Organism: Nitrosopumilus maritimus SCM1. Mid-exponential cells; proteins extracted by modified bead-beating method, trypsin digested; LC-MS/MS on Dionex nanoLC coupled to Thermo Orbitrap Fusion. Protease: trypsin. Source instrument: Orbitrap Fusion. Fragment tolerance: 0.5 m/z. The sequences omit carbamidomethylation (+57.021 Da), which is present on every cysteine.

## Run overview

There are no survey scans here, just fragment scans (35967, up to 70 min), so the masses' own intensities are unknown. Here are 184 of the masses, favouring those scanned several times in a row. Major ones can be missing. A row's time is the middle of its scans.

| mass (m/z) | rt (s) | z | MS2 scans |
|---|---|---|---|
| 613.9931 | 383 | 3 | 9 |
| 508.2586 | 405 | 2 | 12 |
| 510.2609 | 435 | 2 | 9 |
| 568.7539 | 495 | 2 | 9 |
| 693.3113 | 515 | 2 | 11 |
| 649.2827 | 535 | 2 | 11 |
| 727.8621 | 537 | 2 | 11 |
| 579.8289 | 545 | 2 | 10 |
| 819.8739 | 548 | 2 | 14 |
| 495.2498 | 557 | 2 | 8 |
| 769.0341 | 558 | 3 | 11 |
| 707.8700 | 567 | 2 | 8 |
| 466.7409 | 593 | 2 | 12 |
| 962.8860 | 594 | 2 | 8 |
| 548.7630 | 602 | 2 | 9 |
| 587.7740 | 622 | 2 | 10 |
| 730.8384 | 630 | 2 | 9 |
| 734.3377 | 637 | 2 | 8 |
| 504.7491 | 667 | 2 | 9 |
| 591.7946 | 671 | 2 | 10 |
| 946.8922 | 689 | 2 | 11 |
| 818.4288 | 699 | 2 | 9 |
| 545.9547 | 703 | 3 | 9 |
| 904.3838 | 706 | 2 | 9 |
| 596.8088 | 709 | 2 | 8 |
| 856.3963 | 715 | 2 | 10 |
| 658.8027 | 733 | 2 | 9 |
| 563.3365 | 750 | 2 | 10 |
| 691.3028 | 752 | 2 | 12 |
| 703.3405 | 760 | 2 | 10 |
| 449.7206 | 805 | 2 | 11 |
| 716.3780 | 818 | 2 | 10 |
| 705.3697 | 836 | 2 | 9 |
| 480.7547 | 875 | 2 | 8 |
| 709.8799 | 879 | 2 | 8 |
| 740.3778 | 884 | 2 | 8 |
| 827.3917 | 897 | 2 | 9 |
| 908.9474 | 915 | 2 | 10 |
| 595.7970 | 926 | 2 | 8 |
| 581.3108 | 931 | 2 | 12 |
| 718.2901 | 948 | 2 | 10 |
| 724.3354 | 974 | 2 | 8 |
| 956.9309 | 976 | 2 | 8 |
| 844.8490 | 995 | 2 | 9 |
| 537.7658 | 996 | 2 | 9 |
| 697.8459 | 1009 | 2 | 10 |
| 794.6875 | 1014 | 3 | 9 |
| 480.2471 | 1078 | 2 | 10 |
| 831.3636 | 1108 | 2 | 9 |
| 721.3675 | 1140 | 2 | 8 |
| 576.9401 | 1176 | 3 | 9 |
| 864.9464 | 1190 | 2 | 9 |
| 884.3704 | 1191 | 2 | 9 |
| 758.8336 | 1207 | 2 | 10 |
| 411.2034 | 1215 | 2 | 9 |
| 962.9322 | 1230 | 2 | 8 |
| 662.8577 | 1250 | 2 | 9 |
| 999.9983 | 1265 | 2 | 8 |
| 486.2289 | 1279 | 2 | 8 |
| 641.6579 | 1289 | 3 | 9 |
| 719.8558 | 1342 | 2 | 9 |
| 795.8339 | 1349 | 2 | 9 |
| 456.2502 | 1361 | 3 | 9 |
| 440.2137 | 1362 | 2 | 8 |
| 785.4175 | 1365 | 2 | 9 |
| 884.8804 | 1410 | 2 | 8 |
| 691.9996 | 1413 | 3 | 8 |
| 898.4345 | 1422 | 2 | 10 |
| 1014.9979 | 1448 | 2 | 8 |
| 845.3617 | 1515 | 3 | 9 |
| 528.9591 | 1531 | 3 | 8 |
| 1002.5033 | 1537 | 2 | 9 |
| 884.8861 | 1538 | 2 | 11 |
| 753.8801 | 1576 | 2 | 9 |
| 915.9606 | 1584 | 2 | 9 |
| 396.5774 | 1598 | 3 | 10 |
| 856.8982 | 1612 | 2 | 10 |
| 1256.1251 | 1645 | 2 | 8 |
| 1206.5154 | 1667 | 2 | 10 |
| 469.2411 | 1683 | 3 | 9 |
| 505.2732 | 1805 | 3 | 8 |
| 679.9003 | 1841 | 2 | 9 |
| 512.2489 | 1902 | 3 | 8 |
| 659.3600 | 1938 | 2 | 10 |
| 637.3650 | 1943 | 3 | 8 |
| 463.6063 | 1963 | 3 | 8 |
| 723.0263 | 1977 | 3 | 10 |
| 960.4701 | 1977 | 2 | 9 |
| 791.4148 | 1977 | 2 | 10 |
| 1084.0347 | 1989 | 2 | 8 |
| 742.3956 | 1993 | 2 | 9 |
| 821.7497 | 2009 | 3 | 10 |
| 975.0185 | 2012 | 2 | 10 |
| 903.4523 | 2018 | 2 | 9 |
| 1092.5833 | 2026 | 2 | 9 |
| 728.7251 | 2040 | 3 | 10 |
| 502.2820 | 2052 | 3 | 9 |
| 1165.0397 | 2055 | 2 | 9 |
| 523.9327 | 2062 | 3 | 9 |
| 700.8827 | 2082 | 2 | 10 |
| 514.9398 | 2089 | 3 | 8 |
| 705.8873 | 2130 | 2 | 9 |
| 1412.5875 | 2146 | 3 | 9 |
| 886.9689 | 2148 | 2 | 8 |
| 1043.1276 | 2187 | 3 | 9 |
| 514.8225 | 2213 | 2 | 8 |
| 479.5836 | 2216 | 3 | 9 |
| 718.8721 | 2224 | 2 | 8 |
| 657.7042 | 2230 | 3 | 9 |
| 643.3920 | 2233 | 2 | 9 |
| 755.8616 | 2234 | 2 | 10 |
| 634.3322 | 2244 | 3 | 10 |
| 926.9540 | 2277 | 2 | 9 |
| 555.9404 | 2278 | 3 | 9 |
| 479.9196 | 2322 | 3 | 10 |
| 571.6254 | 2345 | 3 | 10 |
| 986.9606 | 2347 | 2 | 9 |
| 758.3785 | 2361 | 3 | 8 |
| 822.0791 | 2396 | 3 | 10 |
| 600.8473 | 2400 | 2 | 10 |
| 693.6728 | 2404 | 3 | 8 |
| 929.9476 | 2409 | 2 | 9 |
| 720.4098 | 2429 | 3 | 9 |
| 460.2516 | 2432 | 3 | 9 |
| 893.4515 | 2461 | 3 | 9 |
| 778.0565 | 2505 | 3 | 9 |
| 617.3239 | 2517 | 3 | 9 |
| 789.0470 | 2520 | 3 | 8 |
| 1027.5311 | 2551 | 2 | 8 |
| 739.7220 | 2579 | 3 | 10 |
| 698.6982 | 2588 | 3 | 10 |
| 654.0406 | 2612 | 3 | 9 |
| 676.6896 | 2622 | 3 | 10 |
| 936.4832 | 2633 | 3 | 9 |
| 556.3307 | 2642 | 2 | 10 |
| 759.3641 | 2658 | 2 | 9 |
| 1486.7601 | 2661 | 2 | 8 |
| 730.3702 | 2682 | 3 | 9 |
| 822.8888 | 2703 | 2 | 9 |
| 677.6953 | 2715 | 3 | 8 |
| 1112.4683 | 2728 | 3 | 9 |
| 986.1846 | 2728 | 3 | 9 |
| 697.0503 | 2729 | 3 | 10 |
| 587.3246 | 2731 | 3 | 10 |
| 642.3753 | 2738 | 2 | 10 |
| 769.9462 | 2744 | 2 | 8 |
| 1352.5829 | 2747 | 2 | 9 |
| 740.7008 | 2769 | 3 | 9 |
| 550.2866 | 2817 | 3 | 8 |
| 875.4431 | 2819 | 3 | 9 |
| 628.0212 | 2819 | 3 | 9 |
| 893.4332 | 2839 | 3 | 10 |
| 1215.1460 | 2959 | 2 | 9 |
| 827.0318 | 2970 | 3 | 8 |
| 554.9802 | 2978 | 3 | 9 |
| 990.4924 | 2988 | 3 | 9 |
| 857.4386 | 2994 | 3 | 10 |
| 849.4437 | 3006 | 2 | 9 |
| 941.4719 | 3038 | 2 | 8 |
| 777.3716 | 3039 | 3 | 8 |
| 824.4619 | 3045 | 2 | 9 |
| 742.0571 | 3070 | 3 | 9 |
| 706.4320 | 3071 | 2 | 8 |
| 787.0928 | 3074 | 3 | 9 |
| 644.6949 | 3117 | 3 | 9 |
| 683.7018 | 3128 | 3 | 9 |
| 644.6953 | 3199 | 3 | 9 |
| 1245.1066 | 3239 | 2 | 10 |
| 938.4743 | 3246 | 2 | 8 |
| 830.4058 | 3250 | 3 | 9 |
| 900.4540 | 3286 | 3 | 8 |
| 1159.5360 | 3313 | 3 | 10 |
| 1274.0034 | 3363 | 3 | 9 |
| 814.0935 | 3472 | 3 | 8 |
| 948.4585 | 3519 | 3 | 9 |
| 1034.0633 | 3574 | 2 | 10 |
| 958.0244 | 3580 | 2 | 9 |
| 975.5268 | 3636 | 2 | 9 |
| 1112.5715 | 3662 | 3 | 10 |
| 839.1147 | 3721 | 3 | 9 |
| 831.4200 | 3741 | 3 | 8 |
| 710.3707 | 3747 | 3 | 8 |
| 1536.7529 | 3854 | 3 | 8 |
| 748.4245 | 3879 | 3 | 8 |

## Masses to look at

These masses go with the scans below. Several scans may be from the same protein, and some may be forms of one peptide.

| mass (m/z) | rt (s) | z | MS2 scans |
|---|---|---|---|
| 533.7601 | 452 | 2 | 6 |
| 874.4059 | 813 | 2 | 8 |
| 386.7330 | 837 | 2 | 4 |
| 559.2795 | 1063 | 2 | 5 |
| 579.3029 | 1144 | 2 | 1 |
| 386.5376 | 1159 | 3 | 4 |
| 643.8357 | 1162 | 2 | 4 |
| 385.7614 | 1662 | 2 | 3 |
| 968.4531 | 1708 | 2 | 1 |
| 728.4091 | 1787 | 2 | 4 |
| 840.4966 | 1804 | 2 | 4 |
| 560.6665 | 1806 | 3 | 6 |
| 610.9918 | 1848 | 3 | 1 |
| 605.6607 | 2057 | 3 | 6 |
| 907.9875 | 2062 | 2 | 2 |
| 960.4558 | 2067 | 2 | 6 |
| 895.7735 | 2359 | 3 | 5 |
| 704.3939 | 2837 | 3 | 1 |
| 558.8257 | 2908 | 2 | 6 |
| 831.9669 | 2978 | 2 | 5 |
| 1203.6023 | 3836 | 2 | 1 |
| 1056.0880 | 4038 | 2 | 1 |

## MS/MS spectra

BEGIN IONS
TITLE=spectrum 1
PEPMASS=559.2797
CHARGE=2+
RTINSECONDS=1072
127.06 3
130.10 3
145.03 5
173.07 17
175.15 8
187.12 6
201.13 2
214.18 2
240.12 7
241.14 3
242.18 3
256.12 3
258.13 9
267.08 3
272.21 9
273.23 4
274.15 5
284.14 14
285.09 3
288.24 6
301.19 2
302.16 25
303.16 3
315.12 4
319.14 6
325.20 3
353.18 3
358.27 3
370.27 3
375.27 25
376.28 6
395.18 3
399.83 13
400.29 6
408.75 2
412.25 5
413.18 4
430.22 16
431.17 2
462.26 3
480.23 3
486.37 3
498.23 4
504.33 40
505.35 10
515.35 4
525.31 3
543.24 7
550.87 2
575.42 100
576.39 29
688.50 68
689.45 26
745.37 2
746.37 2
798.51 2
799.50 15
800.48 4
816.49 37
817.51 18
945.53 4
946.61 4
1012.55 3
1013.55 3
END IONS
Assigned peaks:
* 145.03 = a2
* 173.07 = b2
* 175.15 = y1
* 274.15 = a3
* 284.14 = b3-H2O
* 288.24 = y2
* 302.16 = b3
* 358.27 = y3-NH3
* 375.27 = y3
* 376.28 = y3 13C
* 399.83 = y7-H2O^2+
* 408.75 = y7^2+
* 412.25 = b4-H2O
* 430.22 = b4
* 431.17 = b4 13C
* 486.37 = y4-H2O
* 504.33 = y4
* 505.35 = y4 13C
* 525.31 = b5-H2O
* 543.24 = b5
* 575.42 = y5
* 576.39 = y5 13C
* 688.50 = y6
* 689.45 = y6 13C
* 798.51 = y7-H2O
* 799.50 = y7-NH3
* 800.48 = y7-NH3 13C
* 816.49 = y7
* 817.51 = y7 13C
* 945.53 = y8
Proposed peptide: DGEQLAESLR
ID confidence: firm
Alternatives: none
Source protein: DNA-directed RNA polymerase subunit beta (Nmar_0347, A9A459)

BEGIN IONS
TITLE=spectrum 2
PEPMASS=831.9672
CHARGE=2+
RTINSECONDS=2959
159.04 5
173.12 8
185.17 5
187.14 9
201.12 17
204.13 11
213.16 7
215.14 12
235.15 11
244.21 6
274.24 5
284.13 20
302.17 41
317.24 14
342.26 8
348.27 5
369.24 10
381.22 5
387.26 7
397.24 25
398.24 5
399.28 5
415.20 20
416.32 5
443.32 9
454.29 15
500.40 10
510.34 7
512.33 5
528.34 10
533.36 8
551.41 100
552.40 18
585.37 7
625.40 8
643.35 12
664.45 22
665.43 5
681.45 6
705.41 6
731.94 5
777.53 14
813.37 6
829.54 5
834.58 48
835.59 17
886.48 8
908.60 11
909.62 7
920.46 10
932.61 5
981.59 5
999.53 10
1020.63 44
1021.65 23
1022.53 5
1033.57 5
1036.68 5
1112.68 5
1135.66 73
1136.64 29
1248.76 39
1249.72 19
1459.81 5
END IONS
Assigned peaks:
* 159.04 = imm(W)
* 173.12 = a2
* 187.14 = y2-NH3
* 201.12 = b2
* 204.13 = y2
* 274.24 = a3
* 284.13 = b3-H2O
* 302.17 = b3
* 317.24 = y3
* 387.26 = a4
* 397.24 = b4-H2O
* 415.20 = b4
* 416.32 = b4 13C
* 454.29 = y4
* 500.40 = a5
* 510.34 = b5-H2O
* 528.34 = b5
* 533.36 = y5-H2O
* 551.41 = y5
* 552.40 = y5 13C
* 625.40 = b6-H2O
* 643.35 = b6
* 664.45 = y6
* 665.43 = y6 13C
* 681.45 = y12^2+
* 731.94 = y13^2+
* 777.53 = y7
* 829.54 = b7
* 834.58 = y8
* 835.59 = y8 13C
* 886.48 = b8
* 981.59 = b9-H2O
* 999.53 = b9
* 1020.63 = y9
* 1021.65 = y9 13C
* 1112.68 = b10
* 1135.66 = y10
* 1136.64 = y10 13C
* 1248.76 = y11
* 1249.72 = y11 13C
* 1459.81 = b13
Proposed peptide: AETLLDWGLLPHLGK
ID confidence: firm
Alternatives: none
Source protein: DNA-directed RNA polymerase subunit beta (Nmar_0347, A9A459)

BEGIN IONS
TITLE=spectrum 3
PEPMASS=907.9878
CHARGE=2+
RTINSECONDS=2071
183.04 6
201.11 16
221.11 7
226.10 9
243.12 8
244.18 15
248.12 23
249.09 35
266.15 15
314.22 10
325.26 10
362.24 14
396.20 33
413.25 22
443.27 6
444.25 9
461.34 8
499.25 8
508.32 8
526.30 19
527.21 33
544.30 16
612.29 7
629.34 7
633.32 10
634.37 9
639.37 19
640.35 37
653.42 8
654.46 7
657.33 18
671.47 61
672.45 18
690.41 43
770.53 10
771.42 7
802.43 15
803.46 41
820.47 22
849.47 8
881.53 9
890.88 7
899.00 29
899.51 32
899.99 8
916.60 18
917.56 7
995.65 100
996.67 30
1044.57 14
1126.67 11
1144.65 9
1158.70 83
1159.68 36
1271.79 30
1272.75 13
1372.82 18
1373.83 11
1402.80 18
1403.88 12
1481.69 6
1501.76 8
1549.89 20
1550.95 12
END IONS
Assigned peaks:
* 248.12 = b2-H2O or y2
* 249.09 = b2-NH3
* 266.15 = b2
* 362.24 = y3
* 396.20 = b3-NH3
* 413.25 = b3
* 443.27 = y4-H2O
* 444.25 = y4-NH3
* 461.34 = y4
* 526.30 = b4-H2O
* 527.21 = b4-NH3
* 544.30 = b4
* 629.34 = a5
* 639.37 = b5-H2O
* 640.35 = b5-NH3
* 653.42 = y6-H2O
* 657.33 = b5
* 671.47 = y6
* 672.45 = y6 13C
* 770.53 = y7
* 802.43 = b6-H2O
* 803.46 = b6-NH3
* 820.47 = b6
* 881.53 = y8-NH3
* 899.00 = prec-H2O^2+
* 995.65 = y9
* 996.67 = y9 13C
* 1126.67 = b9-H2O
* 1144.65 = b9
* 1158.70 = y10
* 1159.68 = y10 13C
* 1271.79 = y11
* 1272.75 = y11 13C
* 1402.80 = y12
* 1403.88 = y12 13C
* 1549.89 = y13 or b13-H2O
Proposed peptide: QHFMLYPQVPIVNTK
ID confidence: firm
Alternatives: none
Source protein: DNA-directed RNA polymerase subunit beta (Nmar_0347, A9A459)

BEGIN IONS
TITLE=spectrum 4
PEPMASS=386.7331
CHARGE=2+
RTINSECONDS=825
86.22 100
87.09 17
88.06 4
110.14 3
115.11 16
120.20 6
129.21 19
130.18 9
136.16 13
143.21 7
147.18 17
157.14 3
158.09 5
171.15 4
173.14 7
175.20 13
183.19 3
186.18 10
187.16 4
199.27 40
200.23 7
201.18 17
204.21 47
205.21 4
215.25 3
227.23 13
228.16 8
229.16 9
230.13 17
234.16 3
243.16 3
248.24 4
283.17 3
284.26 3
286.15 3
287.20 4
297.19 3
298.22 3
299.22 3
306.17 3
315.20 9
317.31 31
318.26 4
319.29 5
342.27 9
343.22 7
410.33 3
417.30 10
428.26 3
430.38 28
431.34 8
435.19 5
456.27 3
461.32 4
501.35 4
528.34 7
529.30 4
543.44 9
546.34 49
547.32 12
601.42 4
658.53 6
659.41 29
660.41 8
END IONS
Assigned peaks:
* 86.22 = imm(L/I)
* 115.11 = b2
* 129.21 = y1-H2O
* 147.18 = y1
* 186.18 = y2-H2O
* 204.21 = y2
* 230.13 = b3
* 315.20 = a4
* 317.31 = y3
* 343.22 = b4
* 428.26 = a5
* 430.38 = y4
* 431.34 = y4 13C
* 456.27 = b5
* 543.44 = y5
* 658.53 = y6
Proposed peptide: GGDILIGK
ID confidence: firm
Alternatives: none
Source protein: DNA-directed RNA polymerase subunit beta (Nmar_0347, A9A459)

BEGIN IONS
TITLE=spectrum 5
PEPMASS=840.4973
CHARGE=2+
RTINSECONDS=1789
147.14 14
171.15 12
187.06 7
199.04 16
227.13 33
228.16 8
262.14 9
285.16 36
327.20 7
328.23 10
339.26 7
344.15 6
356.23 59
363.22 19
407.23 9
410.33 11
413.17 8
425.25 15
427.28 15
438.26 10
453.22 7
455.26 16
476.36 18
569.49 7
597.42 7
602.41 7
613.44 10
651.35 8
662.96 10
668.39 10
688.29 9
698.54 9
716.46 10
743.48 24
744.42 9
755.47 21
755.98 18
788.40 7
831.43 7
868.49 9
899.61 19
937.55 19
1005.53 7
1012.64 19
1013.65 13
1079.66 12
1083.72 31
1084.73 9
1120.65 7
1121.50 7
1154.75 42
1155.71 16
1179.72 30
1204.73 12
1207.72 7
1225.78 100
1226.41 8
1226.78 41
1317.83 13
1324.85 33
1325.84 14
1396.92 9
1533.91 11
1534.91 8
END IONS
Assigned peaks:
* 147.14 = y1
* 171.15 = b2
* 262.14 = y2
* 285.16 = b3
* 328.23 = a4
* 339.26 = b4-NH3
* 356.23 = b4
* 363.22 = y3
* 427.28 = a5
* 438.26 = b5-NH3
* 455.26 = b5
* 476.36 = y4
* 597.42 = b7
* 613.44 = y12^2+
* 651.35 = b8-NH3
* 662.96 = y13^2+
* 668.39 = b8
* 698.54 = y14^2+
* 743.48 = y7
* 744.42 = y7 13C
* 755.47 = y15^2+
* 831.43 = prec-H2O^2+
* 899.61 = y8
* 937.55 = b10
* 1012.64 = y9
* 1013.65 = y9 13C
* 1083.72 = y10
* 1084.73 = y10 13C
* 1154.75 = y11
* 1155.71 = y11 13C
* 1204.73 = b13
* 1207.72 = y12-H2O
* 1225.78 = y12
* 1317.83 = b14
* 1324.85 = y13
* 1325.84 = y13 13C
* 1533.91 = b16
* 1534.91 = b16 13C
Proposed peptide: GINAVAAAIRPGIITDK
ID confidence: firm
Alternatives: none
Source protein: DNA-directed RNA polymerase subunit beta (Nmar_0347, A9A459)

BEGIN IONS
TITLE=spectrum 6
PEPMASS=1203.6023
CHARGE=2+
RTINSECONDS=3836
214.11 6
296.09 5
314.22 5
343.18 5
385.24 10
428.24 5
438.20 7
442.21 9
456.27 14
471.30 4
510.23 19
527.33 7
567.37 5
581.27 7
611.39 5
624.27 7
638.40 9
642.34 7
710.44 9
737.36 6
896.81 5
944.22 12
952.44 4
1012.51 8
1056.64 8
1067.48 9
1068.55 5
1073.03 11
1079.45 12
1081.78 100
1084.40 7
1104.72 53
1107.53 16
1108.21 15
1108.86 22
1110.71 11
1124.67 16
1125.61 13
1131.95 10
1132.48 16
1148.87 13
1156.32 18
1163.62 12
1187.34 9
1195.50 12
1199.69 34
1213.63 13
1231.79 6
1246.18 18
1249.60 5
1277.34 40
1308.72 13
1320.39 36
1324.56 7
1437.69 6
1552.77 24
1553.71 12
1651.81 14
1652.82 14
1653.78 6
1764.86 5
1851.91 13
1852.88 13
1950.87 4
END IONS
Assigned peaks:
* 296.09 = b3-H2O
* 314.22 = b3
* 385.24 = b4
* 428.24 = a5
* 438.20 = b5-H2O
* 456.27 = b5
* 510.23 = y4
* 527.33 = a6
* 581.27 = y5
* 624.27 = b7-H2O
* 642.34 = b7
* 710.44 = y6
* 737.36 = b8-H2O
* 952.44 = y8
* 1067.48 = y9
* 1068.55 = y9 13C
* 1195.50 = y10
* 1308.72 = y11
* 1552.77 = y13
* 1553.71 = y13 13C
* 1651.81 = y14
* 1652.82 = y14 13C
* 1764.86 = y15
* 1851.91 = y16
* 1852.88 = y16 13C
* 1950.87 = y17
Proposed peptide: EIAAAVSLVDELQDELEASFEK
ID confidence: firm
Alternatives: none
Source protein: DNA-directed RNA polymerase subunit beta (Nmar_0347, A9A459)

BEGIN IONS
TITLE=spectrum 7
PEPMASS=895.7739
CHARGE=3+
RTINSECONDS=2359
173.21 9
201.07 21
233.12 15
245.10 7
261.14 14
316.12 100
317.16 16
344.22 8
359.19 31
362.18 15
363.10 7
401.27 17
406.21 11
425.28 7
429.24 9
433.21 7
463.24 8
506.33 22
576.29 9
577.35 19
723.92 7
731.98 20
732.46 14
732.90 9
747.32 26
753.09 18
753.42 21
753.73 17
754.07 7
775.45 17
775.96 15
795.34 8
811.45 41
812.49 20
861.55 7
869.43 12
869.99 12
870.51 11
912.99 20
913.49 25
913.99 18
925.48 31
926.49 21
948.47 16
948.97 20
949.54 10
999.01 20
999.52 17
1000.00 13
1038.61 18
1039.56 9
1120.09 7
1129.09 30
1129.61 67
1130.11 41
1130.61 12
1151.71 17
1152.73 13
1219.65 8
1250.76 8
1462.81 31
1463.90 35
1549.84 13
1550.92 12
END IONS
Assigned peaks:
* 173.21 = a2
* 201.07 = b2
* 245.10 = y2-NH3
* 316.12 = b3
* 359.19 = y3
* 401.27 = a4
* 406.21 = y7^2+
* 429.24 = b4
* 463.24 = y8^2+
* 506.33 = y4
* 576.29 = y10^2+
* 577.35 = y5
* 731.98 = y13^2+
* 753.42 = y21^3+
* 775.45 = y14^2+
* 811.45 = y7
* 812.49 = y7 13C
* 861.55 = b8
* 869.43 = y16^2+
* 912.99 = y17^2+
* 925.48 = y8
* 926.49 = y8 13C
* 948.97 = y18^2+
* 999.01 = y19^2+
* 1038.61 = y9
* 1039.56 = y9 13C
* 1120.09 = y21-H2O^2+
* 1129.09 = y21^2+
* 1151.71 = y10
* 1152.73 = y10 13C
* 1250.76 = y11
* 1462.81 = y13
* 1463.90 = y13 13C
* 1549.84 = y14
* 1550.92 = y14 13C
Proposed peptide: AEDLPYTASGMSPDVLINPHAFPSR
ID confidence: firm
Alternatives: none
Source protein: DNA-directed RNA polymerase subunit beta (Nmar_0347, A9A459)

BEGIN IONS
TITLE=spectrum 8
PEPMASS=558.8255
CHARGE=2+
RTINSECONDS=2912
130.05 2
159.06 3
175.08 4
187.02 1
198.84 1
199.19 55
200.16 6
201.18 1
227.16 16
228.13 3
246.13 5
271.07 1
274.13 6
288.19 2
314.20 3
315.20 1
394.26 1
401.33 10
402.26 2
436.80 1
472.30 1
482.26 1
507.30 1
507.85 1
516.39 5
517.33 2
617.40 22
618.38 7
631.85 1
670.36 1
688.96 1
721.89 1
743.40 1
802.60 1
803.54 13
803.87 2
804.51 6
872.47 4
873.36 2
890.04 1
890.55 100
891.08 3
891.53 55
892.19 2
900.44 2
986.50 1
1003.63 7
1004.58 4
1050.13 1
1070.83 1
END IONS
Assigned peaks:
* 159.06 = imm(W)
* 175.08 = y1
* 199.19 = a2
* 227.16 = b2
* 314.20 = b3
* 401.33 = y3
* 402.26 = y3 13C
* 516.39 = y4
* 517.33 = y4 13C
* 617.40 = y5
* 618.38 = y5 13C
* 803.54 = y6
* 872.47 = y7-H2O
* 873.36 = y7-H2O 13C
* 890.55 = y7
* 1003.63 = y8
* 1004.58 = y8 13C
Proposed peptide: LISWTDLLR
ID confidence: firm
Alternatives: none
Source protein: DNA-directed RNA polymerase subunit beta (Nmar_0347, A9A459)

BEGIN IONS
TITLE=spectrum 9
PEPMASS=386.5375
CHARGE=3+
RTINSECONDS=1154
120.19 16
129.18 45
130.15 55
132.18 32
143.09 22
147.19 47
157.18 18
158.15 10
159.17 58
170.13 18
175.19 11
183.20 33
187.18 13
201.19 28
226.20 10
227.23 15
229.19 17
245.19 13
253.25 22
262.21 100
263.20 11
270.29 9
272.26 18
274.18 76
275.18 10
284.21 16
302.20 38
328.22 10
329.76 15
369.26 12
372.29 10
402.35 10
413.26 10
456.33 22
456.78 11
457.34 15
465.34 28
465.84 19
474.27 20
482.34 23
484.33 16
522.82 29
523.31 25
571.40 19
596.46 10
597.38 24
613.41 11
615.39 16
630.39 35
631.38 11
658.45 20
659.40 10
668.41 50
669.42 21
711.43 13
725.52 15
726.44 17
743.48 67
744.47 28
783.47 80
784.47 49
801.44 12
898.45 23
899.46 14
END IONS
Assigned peaks:
* 129.18 = y1-H2O
* 147.19 = y1
* 159.17 = imm(W)
* 201.19 = a2
* 229.19 = b2
* 245.19 = y2-NH3
* 262.21 = y2
* 372.29 = y6^2+
* 465.34 = y7^2+
* 474.27 = y4
* 522.82 = y8^2+
* 630.39 = y5
* 631.38 = y5 13C
* 743.48 = y6
* 744.47 = y6 13C
Proposed peptide: LDWIRPDDK
ID confidence: firm
Alternatives: none
Source protein: DNA-directed RNA polymerase subunit beta (Nmar_0347, A9A459)

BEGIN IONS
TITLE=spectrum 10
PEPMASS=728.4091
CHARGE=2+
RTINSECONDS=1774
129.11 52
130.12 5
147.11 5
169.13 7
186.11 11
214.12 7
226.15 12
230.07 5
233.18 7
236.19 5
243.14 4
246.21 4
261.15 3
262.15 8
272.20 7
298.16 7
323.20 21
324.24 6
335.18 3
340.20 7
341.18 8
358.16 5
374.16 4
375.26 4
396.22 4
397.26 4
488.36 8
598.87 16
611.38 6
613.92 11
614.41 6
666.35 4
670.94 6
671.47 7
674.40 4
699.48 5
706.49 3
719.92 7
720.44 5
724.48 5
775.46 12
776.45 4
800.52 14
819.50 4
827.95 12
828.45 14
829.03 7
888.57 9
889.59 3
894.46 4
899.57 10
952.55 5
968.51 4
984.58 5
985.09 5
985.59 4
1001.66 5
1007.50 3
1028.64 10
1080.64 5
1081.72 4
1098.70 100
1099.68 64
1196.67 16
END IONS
Assigned peaks:
* 129.11 = y1-H2O
* 147.11 = y1
* 230.07 = b2
* 262.15 = y2
* 340.20 = b3-H2O
* 341.18 = b3-NH3
* 375.26 = y3
* 488.36 = y4
* 613.92 = y11^2+
* 670.94 = y12^2+
* 674.40 = y6
* 775.46 = y7
* 776.45 = y7 13C
* 888.57 = y8
* 889.59 = y8 13C
* 968.51 = b9
* 984.58 = y9-NH3
* 1001.66 = y9
* 1080.64 = y10-H2O
* 1098.70 = y10
* 1099.68 = y10 13C
Proposed peptide: DNKPLLTADLLDK
ID confidence: firm
Alternatives: none
Source protein: DNA-directed RNA polymerase subunit beta (Nmar_0347, A9A459)

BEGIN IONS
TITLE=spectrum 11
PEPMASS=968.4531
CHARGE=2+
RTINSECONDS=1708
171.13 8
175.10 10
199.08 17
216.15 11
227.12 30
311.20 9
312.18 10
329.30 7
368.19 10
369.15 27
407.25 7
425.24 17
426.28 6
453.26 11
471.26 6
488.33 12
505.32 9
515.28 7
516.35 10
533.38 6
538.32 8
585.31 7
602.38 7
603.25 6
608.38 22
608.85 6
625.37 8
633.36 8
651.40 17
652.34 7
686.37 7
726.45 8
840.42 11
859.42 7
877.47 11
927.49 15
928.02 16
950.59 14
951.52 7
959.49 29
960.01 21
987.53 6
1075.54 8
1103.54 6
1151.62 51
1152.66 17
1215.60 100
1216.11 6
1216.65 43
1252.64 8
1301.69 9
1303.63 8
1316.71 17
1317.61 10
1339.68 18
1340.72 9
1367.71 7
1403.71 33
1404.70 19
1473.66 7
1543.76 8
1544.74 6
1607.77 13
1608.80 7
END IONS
Assigned peaks:
* 175.10 = y1
* 199.08 = b2-NH3
* 216.15 = b2
* 311.20 = b3-H2O
* 312.18 = b3-NH3
* 329.30 = b3
* 368.19 = b4-H2O
* 369.15 = b4-NH3
* 505.32 = a5
* 515.28 = b5-H2O
* 516.35 = b5-NH3
* 533.38 = b5
* 538.32 = y4
* 602.38 = b6-H2O
* 608.38 = y5-NH3 or y10^2+
* 625.37 = y5
* 726.45 = y6
* 840.42 = y7
* 959.49 = prec-H2O^2+
* 987.53 = y8
* 1215.60 = y10
* 1316.71 = y11
* 1317.61 = y11 13C
* 1403.71 = y12
* 1404.70 = y12 13C
* 1607.77 = y14
* 1608.80 = y14 13C
Proposed peptide: QSLGFSTPMM(+15.99)NTSTYVR
ID confidence: good
Alternatives: QSLGFSTPM(+15.99)MNTSTYVR (speculative)
The doubt is over which residue is modified.
Source protein: DNA-directed RNA polymerase subunit beta (Nmar_0347, A9A459)

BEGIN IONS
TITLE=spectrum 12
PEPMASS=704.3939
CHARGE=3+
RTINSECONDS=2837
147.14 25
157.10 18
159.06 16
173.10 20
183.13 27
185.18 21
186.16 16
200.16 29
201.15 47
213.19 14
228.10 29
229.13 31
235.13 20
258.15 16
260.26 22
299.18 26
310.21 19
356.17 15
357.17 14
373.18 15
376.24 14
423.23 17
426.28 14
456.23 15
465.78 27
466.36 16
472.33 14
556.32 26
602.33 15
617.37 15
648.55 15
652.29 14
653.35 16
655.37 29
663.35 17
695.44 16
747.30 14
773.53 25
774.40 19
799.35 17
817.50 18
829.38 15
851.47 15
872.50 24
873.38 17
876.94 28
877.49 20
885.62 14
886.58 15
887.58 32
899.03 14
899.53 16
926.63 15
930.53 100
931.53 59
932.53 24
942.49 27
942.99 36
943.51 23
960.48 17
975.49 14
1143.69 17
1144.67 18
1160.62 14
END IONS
Assigned peaks:
* 147.14 = y1
* 200.16 = a2
* 228.10 = b2
* 258.15 = y2-H2O
* 299.18 = b3
* 465.78 = y8^2+
* 556.32 = b6
* 617.37 = y5
* 851.47 = b9-H2O
* 930.53 = y8
* 931.53 = y8 13C
* 942.99 = y18^2+
* 1143.69 = y10
Proposed peptide: NLALSGIISVNVPSEEIVEK
ID confidence: good
Alternatives: none
Source protein: DNA-directed RNA polymerase subunit beta (Nmar_0347, A9A459)

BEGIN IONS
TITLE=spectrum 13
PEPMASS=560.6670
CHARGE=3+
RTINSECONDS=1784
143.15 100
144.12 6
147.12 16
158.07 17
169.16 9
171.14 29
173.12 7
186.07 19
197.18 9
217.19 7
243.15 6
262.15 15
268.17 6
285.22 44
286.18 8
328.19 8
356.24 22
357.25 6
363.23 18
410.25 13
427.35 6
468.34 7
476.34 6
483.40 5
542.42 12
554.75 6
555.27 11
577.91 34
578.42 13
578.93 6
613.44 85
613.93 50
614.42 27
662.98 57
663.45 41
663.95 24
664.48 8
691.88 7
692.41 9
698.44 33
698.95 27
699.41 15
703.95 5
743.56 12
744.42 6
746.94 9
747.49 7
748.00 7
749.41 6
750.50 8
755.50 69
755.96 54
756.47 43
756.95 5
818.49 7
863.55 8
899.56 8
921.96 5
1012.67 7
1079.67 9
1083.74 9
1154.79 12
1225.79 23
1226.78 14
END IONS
Same neutral mass as scan 5, in a different charge state and at about the same time. Recurring here: that scan's y9, y10, y11, y12, y12^2+, y13^2+, y14^2+ and y15^2+.
Assigned peaks:
* 143.15 = a2
* 147.12 = y1
* 171.14 = b2
* 262.15 = y2
* 268.17 = b3-NH3
* 285.22 = b3
* 328.19 = a4
* 356.24 = b4
* 357.25 = b4 13C
* 363.23 = y3
* 427.35 = a5
* 476.34 = y4
* 542.42 = y10^2+
* 554.75 = prec-H2O^3+
* 577.91 = y11^2+
* 613.44 = y12^2+
* 662.98 = y13^2+
* 698.44 = y14^2+
* 743.56 = y7
* 744.42 = y7 13C
* 755.50 = y15^2+
* 899.56 = y8
* 1012.67 = y9
* 1083.74 = y10
* 1154.79 = y11
* 1225.79 = y12
* 1226.78 = y12 13C
Proposed peptide: GINAVAAAIRPGIITDK
ID confidence: firm
Alternatives: none
Source protein: DNA-directed RNA polymerase subunit beta (Nmar_0347, A9A459)

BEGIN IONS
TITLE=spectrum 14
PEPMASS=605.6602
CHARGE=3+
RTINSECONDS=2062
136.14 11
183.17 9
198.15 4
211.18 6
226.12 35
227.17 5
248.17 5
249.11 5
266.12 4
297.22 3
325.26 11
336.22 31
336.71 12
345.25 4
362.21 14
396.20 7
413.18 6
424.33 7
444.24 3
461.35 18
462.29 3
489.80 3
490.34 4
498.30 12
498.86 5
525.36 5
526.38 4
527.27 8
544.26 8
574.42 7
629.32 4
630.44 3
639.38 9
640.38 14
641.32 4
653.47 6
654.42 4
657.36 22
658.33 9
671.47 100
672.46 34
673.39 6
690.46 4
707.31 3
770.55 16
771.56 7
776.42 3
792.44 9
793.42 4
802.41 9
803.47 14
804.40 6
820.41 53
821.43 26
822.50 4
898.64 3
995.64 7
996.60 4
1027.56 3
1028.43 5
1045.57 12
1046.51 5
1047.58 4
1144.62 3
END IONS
Same neutral mass as scan 3, at another charge and at about the same time. Shared peaks include scan 3's b5, b6, b9, y3, y4, y6, y7 and y9.
Assigned peaks:
* 136.14 = imm(Y)
* 266.12 = b2
* 336.22 = y6^2+
* 345.25 = y3-NH3
* 362.21 = y3
* 396.20 = b3-NH3
* 413.18 = b3
* 461.35 = y4
* 462.29 = y4 13C
* 498.30 = y9^2+
* 527.27 = b4-NH3
* 544.26 = b4
* 574.42 = y5
* 639.38 = b5-H2O
* 640.38 = b5-NH3
* 641.32 = b5-NH3 13C
* 653.47 = y6-H2O
* 657.36 = b5
* 658.33 = b5 13C
* 671.47 = y6
* 672.46 = y6 13C
* 770.55 = y7
* 771.56 = y7 13C
* 792.44 = a6
* 802.41 = b6-H2O
* 803.47 = b6-NH3
* 804.40 = b6-NH3 13C
* 820.41 = b6
* 821.43 = b6 13C
* 898.64 = y8
* 995.64 = y9
* 996.60 = y9 13C
* 1027.56 = b8-H2O
* 1045.57 = b8
* 1046.51 = b8 13C
* 1144.62 = b9
Proposed peptide: QHFMLYPQVPIVNTK
ID confidence: firm
Alternatives: none
Source protein: DNA-directed RNA polymerase subunit beta (Nmar_0347, A9A459)

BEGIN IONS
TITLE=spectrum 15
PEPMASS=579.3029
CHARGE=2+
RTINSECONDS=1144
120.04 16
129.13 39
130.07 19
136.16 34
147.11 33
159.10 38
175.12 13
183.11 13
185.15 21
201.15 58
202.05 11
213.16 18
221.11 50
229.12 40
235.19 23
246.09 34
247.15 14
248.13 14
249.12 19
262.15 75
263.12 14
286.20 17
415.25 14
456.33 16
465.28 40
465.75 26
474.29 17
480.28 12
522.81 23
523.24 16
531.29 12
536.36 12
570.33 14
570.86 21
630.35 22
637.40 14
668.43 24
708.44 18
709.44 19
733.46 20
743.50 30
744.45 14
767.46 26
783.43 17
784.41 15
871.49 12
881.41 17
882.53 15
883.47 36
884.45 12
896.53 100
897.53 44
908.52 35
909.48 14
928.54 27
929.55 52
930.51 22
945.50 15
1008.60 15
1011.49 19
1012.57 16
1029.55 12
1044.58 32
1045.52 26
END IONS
The same neutral mass as scan 9, at another charge and at about the same time. The peaks in common include that scan's b2, y1, y2, y4, y5, y6, y7^2+ and y8^2+.
Assigned peaks:
* 129.13 = y1-H2O
* 147.11 = y1
* 159.10 = imm(W)
* 201.15 = a2
* 229.12 = b2
* 262.15 = y2
* 415.25 = b3
* 465.28 = y7^2+
* 474.29 = y4
* 522.81 = y8^2+
* 570.33 = prec-H2O^2+
* 630.35 = y5
* 743.50 = y6
* 744.45 = y6 13C
* 896.53 = b7
* 897.53 = b7 13C
* 929.55 = y7
* 930.51 = y7 13C
* 1011.49 = b8
* 1044.58 = y8
* 1045.52 = y8 13C
Proposed peptide: LDWIRPDDK
ID confidence: firm
Alternatives: none
Source protein: DNA-directed RNA polymerase subunit beta (Nmar_0347, A9A459)

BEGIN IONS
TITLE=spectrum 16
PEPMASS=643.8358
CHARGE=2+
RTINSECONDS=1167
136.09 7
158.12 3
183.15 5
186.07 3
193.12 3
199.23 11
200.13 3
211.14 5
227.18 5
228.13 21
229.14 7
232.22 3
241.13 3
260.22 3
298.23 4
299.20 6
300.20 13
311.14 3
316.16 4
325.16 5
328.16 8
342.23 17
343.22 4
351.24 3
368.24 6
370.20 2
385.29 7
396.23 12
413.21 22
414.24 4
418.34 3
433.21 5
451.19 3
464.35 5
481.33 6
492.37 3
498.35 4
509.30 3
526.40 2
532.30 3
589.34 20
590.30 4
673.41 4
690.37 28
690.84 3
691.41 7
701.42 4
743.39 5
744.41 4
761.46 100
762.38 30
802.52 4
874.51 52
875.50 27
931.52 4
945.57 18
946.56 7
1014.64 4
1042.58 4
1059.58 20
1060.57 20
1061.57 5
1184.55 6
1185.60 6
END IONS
Assigned peaks:
* 158.12 = y1-NH3
* 211.14 = b2-NH3
* 228.13 = b2
* 232.22 = y2
* 325.16 = b3-NH3
* 342.23 = b3
* 385.29 = a4
* 396.23 = b4-NH3
* 413.21 = b4
* 414.24 = b4 13C
* 418.34 = y3
* 498.35 = a5
* 509.30 = b5-NH3
* 526.40 = b5
* 532.30 = y4
* 589.34 = y5
* 590.30 = y5 13C
* 673.41 = y6-NH3
* 690.37 = y6
* 743.39 = y7-H2O
* 761.46 = y7
* 762.38 = y7 13C
* 874.51 = y8
* 875.50 = y8 13C
* 945.57 = y9
* 946.56 = y9 13C
* 1042.58 = y10-NH3
* 1059.58 = y10
Proposed peptide: LNNAIATGNWGR
ID confidence: firm
Alternatives: none
Source protein: DNA-directed RNA polymerase subunit beta (Nmar_0347, A9A459)

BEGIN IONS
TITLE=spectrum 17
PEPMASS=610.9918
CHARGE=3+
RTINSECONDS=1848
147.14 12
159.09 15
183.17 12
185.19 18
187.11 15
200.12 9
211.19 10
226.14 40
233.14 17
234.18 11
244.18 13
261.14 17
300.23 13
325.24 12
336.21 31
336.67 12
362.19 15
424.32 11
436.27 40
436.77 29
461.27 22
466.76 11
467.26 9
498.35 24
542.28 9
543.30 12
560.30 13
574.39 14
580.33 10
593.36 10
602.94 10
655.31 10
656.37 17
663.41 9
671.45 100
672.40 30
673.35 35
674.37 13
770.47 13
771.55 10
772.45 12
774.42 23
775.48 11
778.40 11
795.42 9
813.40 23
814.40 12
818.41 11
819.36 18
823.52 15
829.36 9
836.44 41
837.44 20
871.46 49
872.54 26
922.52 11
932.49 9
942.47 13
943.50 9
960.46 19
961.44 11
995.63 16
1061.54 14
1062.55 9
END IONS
Against scan 3, the neutral mass is about 15.99 Da heavier. Shared peaks include scan 3's y3, y4, y6, y7 and y9. Shifted by that mass: that scan's b4 to 560.30, b5 to 673.35, b6 to 836.44.
Assigned peaks:
* 147.14 = y1
* 336.21 = y6^2+
* 362.19 = y3
* 461.27 = y4
* 467.26 = b7^2+
* 498.35 = y9^2+
* 542.28 = b4-H2O
* 560.30 = b4
* 574.39 = y5
* 655.31 = b5-H2O
* 671.45 = y6
* 672.40 = y6 13C
* 673.35 = b5
* 674.37 = b5 13C
* 770.47 = y7
* 818.41 = b6-H2O
* 819.36 = b6-NH3
* 836.44 = b6
* 837.44 = b6 13C
* 995.63 = y9
* 1061.54 = b8
* 1062.55 = b8 13C
Proposed peptide: QHFM(+15.99)LYPQVPIVNTK
ID confidence: good
Alternatives: none
Source protein: DNA-directed RNA polymerase subunit beta (Nmar_0347, A9A459)

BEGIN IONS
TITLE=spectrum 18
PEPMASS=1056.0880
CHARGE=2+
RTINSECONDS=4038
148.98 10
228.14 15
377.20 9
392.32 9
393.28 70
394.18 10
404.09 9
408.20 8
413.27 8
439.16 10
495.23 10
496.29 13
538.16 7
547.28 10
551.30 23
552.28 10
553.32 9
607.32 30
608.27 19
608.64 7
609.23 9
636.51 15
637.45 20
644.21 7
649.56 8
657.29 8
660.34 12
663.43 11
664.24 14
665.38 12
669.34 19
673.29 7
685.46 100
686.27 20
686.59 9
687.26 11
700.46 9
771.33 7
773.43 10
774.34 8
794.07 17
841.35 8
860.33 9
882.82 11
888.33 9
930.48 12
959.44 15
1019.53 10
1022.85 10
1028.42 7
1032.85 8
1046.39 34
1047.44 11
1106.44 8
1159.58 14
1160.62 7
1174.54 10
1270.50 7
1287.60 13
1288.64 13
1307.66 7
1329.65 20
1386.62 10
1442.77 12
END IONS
Assigned peaks:
* 228.14 = b2
* 538.16 = b6-H2O
* 669.34 = b7
* 930.48 = y8
* 1329.65 = y12
* 1442.77 = y13
Proposed peptide: NLALSGIISVNVPSEEIVEK
ID confidence: tentative
Alternatives: none
Source protein: DNA-directed RNA polymerase subunit beta (Nmar_0347, A9A459), if the peptide is right

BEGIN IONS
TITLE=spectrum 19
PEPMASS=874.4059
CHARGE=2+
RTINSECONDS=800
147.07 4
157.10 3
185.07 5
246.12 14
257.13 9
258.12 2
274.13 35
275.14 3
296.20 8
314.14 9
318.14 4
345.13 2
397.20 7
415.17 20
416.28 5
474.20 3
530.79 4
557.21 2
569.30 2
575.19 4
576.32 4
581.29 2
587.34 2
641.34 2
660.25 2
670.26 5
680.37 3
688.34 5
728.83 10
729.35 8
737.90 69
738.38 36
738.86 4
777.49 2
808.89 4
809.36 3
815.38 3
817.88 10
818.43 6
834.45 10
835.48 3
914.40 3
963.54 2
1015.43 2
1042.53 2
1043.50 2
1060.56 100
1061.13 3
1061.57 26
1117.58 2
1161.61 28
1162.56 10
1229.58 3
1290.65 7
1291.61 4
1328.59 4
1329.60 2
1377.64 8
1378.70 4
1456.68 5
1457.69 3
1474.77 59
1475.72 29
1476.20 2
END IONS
Assigned peaks:
* 147.07 = y1
* 246.12 = a2
* 257.13 = b2-NH3
* 274.13 = b2
* 416.28 = y4
* 530.79 = y10^2+
* 569.30 = b5-H2O
* 576.32 = y5
* 587.34 = b5
* 670.26 = b6-H2O
* 680.37 = y13-H2O^2+
* 688.34 = b6
* 728.83 = y14-H2O^2+
* 737.90 = y14^2+
* 777.49 = y7
* 808.89 = y15-H2O^2+
* 817.88 = y15^2+
* 834.45 = y8
* 835.48 = y8 13C
* 914.40 = b8
* 963.54 = y9
* 1042.53 = y10-H2O
* 1043.50 = y10-NH3
* 1060.56 = y10
* 1161.61 = y11
* 1162.56 = y11 13C
* 1290.65 = y12
* 1291.61 = y12 13C
* 1377.64 = y13
* 1378.70 = y13 13C
* 1456.68 = y14-H2O
* 1474.77 = y14
* 1475.72 = y14 13C
Proposed peptide: ICPSETPEGSNCGLVK
ID confidence: firm
Alternatives: none
Source protein: DNA-directed RNA polymerase subunit beta (Nmar_0347, A9A459)

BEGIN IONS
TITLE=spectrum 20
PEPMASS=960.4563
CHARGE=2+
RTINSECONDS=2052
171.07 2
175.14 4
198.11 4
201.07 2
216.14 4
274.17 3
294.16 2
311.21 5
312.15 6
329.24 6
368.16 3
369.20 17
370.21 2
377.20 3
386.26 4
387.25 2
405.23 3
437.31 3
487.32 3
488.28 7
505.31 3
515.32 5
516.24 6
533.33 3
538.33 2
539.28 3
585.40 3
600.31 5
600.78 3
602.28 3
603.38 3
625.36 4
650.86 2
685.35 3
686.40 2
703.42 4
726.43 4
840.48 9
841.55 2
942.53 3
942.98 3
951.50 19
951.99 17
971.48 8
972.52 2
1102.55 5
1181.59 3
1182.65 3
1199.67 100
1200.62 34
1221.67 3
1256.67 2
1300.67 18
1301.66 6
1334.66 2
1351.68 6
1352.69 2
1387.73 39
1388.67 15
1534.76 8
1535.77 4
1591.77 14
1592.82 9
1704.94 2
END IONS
Compared with scan 11, this peptide measures about 15.99 Da lighter. Shared peaks include scan 11's b2, b3, b5, y1, y4, y5, y6 and y7. Shifted by that mass: that scan's y8 to 971.48, y10 to 1199.67, y11 to 1300.67, y12 to 1387.73, y14 to 1591.77.
Assigned peaks:
* 175.14 = y1
* 198.11 = b2-H2O
* 216.14 = b2
* 274.17 = y2
* 311.21 = b3-H2O
* 312.15 = b3-NH3
* 329.24 = b3
* 368.16 = b4-H2O
* 369.20 = b4-NH3
* 370.21 = b4-NH3 13C
* 386.26 = b4
* 437.31 = y3
* 505.31 = a5
* 515.32 = b5-H2O
* 516.24 = b5-NH3
* 533.33 = b5
* 538.33 = y4
* 600.31 = y10^2+
* 602.28 = b6-H2O
* 603.38 = b6-NH3
* 625.36 = y5
* 650.86 = y11^2+
* 703.42 = b7-H2O
* 726.43 = y6
* 840.48 = y7
* 841.55 = y7 13C
* 951.50 = prec-H2O^2+
* 971.48 = y8
* 972.52 = y8 13C
* 1102.55 = y9
* 1181.59 = y10-H2O
* 1182.65 = y10-NH3
* 1199.67 = y10
* 1200.62 = y10 13C
* 1300.67 = y11
* 1301.66 = y11 13C
* 1387.73 = y12
* 1388.67 = y12 13C
* 1534.76 = y13
* 1535.77 = y13 13C
* 1591.77 = y14
* 1592.82 = y14 13C
* 1704.94 = y15
Proposed peptide: QSLGFSTPMMNTSTYVR
ID confidence: firm
Alternatives: none
Source protein: DNA-directed RNA polymerase subunit beta (Nmar_0347, A9A459)

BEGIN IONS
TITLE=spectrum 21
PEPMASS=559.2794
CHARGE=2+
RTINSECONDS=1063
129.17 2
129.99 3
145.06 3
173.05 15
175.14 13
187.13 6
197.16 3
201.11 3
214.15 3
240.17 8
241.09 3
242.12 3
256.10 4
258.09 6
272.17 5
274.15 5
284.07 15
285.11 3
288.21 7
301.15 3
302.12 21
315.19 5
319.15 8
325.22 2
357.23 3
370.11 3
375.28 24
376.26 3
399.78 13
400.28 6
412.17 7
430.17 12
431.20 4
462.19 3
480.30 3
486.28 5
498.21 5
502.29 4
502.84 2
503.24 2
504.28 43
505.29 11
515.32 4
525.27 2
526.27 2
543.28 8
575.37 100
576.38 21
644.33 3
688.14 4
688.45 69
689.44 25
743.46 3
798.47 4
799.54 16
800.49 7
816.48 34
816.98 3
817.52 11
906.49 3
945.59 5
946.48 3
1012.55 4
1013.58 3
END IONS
Same precursor as scan 1 and at about the same time. Recurring here: scan 1's y1, y2, y3, y4, y5, y6, y7 and y8.
Assigned peaks:
* 145.06 = a2
* 173.05 = b2
* 175.14 = y1
* 274.15 = a3
* 284.07 = b3-H2O
* 288.21 = y2
* 302.12 = b3
* 357.23 = y3-H2O
* 375.28 = y3
* 376.26 = y3 13C
* 399.78 = y7-H2O^2+
* 412.17 = b4-H2O
* 430.17 = b4
* 431.20 = b4 13C
* 486.28 = y4-H2O
* 504.28 = y4
* 505.29 = y4 13C
* 525.27 = b5-H2O
* 543.28 = b5
* 575.37 = y5
* 576.38 = y5 13C
* 688.45 = y6
* 689.44 = y6 13C
* 743.46 = b7
* 798.47 = y7-H2O
* 799.54 = y7-NH3
* 800.49 = y7-NH3 13C
* 816.48 = y7
* 945.59 = y8
* 946.48 = y8 13C
Proposed peptide: DGEQLAESLR
ID confidence: firm
Alternatives: none
Source protein: DNA-directed RNA polymerase subunit beta (Nmar_0347, A9A459)

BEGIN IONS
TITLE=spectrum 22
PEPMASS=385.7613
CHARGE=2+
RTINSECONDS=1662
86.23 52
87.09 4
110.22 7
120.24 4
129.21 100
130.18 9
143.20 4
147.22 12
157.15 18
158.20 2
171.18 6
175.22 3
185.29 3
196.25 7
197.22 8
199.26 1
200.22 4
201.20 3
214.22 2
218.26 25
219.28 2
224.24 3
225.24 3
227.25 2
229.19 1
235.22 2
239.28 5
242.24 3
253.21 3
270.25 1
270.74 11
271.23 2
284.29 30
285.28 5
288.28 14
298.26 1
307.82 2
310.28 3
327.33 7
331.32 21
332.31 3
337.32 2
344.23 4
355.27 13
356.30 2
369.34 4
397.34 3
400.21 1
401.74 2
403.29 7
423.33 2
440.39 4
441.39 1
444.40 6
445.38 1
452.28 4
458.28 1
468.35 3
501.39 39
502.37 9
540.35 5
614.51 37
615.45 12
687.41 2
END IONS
Assigned peaks:
* 86.23 = imm(L/I)
* 129.21 = a2
* 147.22 = y1
* 157.15 = b2
* 200.22 = y2-H2O
* 218.26 = y2
* 242.24 = a3
* 327.33 = b4
* 331.32 = y3
* 440.39 = b5
* 441.39 = b5 13C
* 444.40 = y4
* 445.38 = y4 13C
* 501.39 = y5
* 502.37 = y5 13C
* 614.51 = y6
* 615.45 = y6 13C
Proposed peptide: GVLGILAK
ID confidence: firm
Alternatives: none
Source protein: DNA-directed RNA polymerase subunit beta (Nmar_0347, A9A459)

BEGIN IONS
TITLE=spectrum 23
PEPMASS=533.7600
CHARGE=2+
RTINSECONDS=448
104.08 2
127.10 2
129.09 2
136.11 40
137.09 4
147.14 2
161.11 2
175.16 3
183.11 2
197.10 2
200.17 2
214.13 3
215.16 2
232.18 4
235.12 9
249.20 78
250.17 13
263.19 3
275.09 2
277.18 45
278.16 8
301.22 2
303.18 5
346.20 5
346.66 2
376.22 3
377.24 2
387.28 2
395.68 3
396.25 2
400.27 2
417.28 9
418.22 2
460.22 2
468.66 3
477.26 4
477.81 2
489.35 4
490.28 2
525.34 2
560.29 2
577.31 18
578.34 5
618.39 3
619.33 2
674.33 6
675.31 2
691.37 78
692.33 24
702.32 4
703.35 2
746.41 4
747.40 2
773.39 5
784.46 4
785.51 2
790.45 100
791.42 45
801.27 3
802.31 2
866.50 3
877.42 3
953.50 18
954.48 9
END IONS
Assigned peaks:
* 136.11 = imm(Y)
* 175.16 = y1
* 214.13 = y2-H2O
* 232.18 = y2
* 249.20 = a2
* 277.18 = b2
* 303.18 = y3
* 346.20 = y6^2+
* 376.22 = b3
* 417.28 = y4
* 418.22 = y4 13C
* 477.26 = y8^2+
* 577.31 = y5
* 578.34 = y5 13C
* 674.33 = y6-NH3
* 675.31 = y6-NH3 13C
* 691.37 = y6
* 692.33 = y6 13C
* 746.41 = b6-H2O
* 773.39 = y7-NH3
* 790.45 = y7
* 791.42 = y7 13C
* 953.50 = y8
* 954.48 = y8 13C
Proposed peptide: LYVNCNAGR
ID confidence: firm
Alternatives: none
Source protein: DNA-directed RNA polymerase subunit beta (Nmar_0347, A9A459)

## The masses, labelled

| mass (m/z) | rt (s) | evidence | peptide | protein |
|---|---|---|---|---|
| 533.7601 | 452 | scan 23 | LYVNCNAGR | DNA-directed RNA polymerase subunit beta (A9A459) |
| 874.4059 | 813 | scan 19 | ICPSETPEGSNCGLVK | DNA-directed RNA polymerase subunit beta (A9A459) |
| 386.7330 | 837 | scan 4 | GGDILIGK | DNA-directed RNA polymerase subunit beta (A9A459) |
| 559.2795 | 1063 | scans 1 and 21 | DGEQLAESLR | DNA-directed RNA polymerase subunit beta (A9A459) |
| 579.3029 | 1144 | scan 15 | LDWIRPDDK | DNA-directed RNA polymerase subunit beta (A9A459) |
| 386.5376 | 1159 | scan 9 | LDWIRPDDK | DNA-directed RNA polymerase subunit beta (A9A459) |
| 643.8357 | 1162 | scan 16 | LNNAIATGNWGR | DNA-directed RNA polymerase subunit beta (A9A459) |
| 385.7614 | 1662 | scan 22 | GVLGILAK | DNA-directed RNA polymerase subunit beta (A9A459) |
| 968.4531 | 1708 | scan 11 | QSLGFSTPMM(+15.99)NTSTYVR (site uncertain) | DNA-directed RNA polymerase subunit beta (A9A459) |
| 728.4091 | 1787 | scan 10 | DNKPLLTADLLDK | DNA-directed RNA polymerase subunit beta (A9A459) |
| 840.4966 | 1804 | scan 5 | GINAVAAAIRPGIITDK | DNA-directed RNA polymerase subunit beta (A9A459) |
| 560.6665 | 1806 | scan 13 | GINAVAAAIRPGIITDK | DNA-directed RNA polymerase subunit beta (A9A459) |
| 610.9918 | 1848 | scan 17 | QHFM(+15.99)LYPQVPIVNTK | DNA-directed RNA polymerase subunit beta (A9A459) |
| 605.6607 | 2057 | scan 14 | QHFMLYPQVPIVNTK | DNA-directed RNA polymerase subunit beta (A9A459) |
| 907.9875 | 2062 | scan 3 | QHFMLYPQVPIVNTK | DNA-directed RNA polymerase subunit beta (A9A459) |
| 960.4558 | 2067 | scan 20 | QSLGFSTPMMNTSTYVR | DNA-directed RNA polymerase subunit beta (A9A459) |
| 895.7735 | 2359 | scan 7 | AEDLPYTASGMSPDVLINPHAFPSR | DNA-directed RNA polymerase subunit beta (A9A459) |
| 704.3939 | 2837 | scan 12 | NLALSGIISVNVPSEEIVEK | DNA-directed RNA polymerase subunit beta (A9A459) |
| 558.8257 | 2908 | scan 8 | LISWTDLLR | DNA-directed RNA polymerase subunit beta (A9A459) |
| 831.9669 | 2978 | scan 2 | AETLLDWGLLPHLGK | DNA-directed RNA polymerase subunit beta (A9A459) |
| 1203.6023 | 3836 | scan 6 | EIAAAVSLVDELQDELEASFEK | DNA-directed RNA polymerase subunit beta (A9A459) |
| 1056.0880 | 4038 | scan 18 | NLALSGIISVNVPSEEIVEK (uncertain) | DNA-directed RNA polymerase subunit beta (A9A459), if the peptide is right |

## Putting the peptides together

- Scans 1, 2, 3, 4, 5, 6, 7, 8, 9, 10, 11, 12, 13, 14, 15, 16, 17, 19, 20, 21, 22 and 23: 16 peptides of DNA-directed RNA polymerase subunit beta (Nmar_0347, A9A459). These scans cover residues 237-258, 289-303, 327-335, 377-405, 453-488, 523-532, 560-568, 578-590, 595-603, 668-699, 801-808 and 882-914 of its 1115 residues. Scan 18 may belong here too.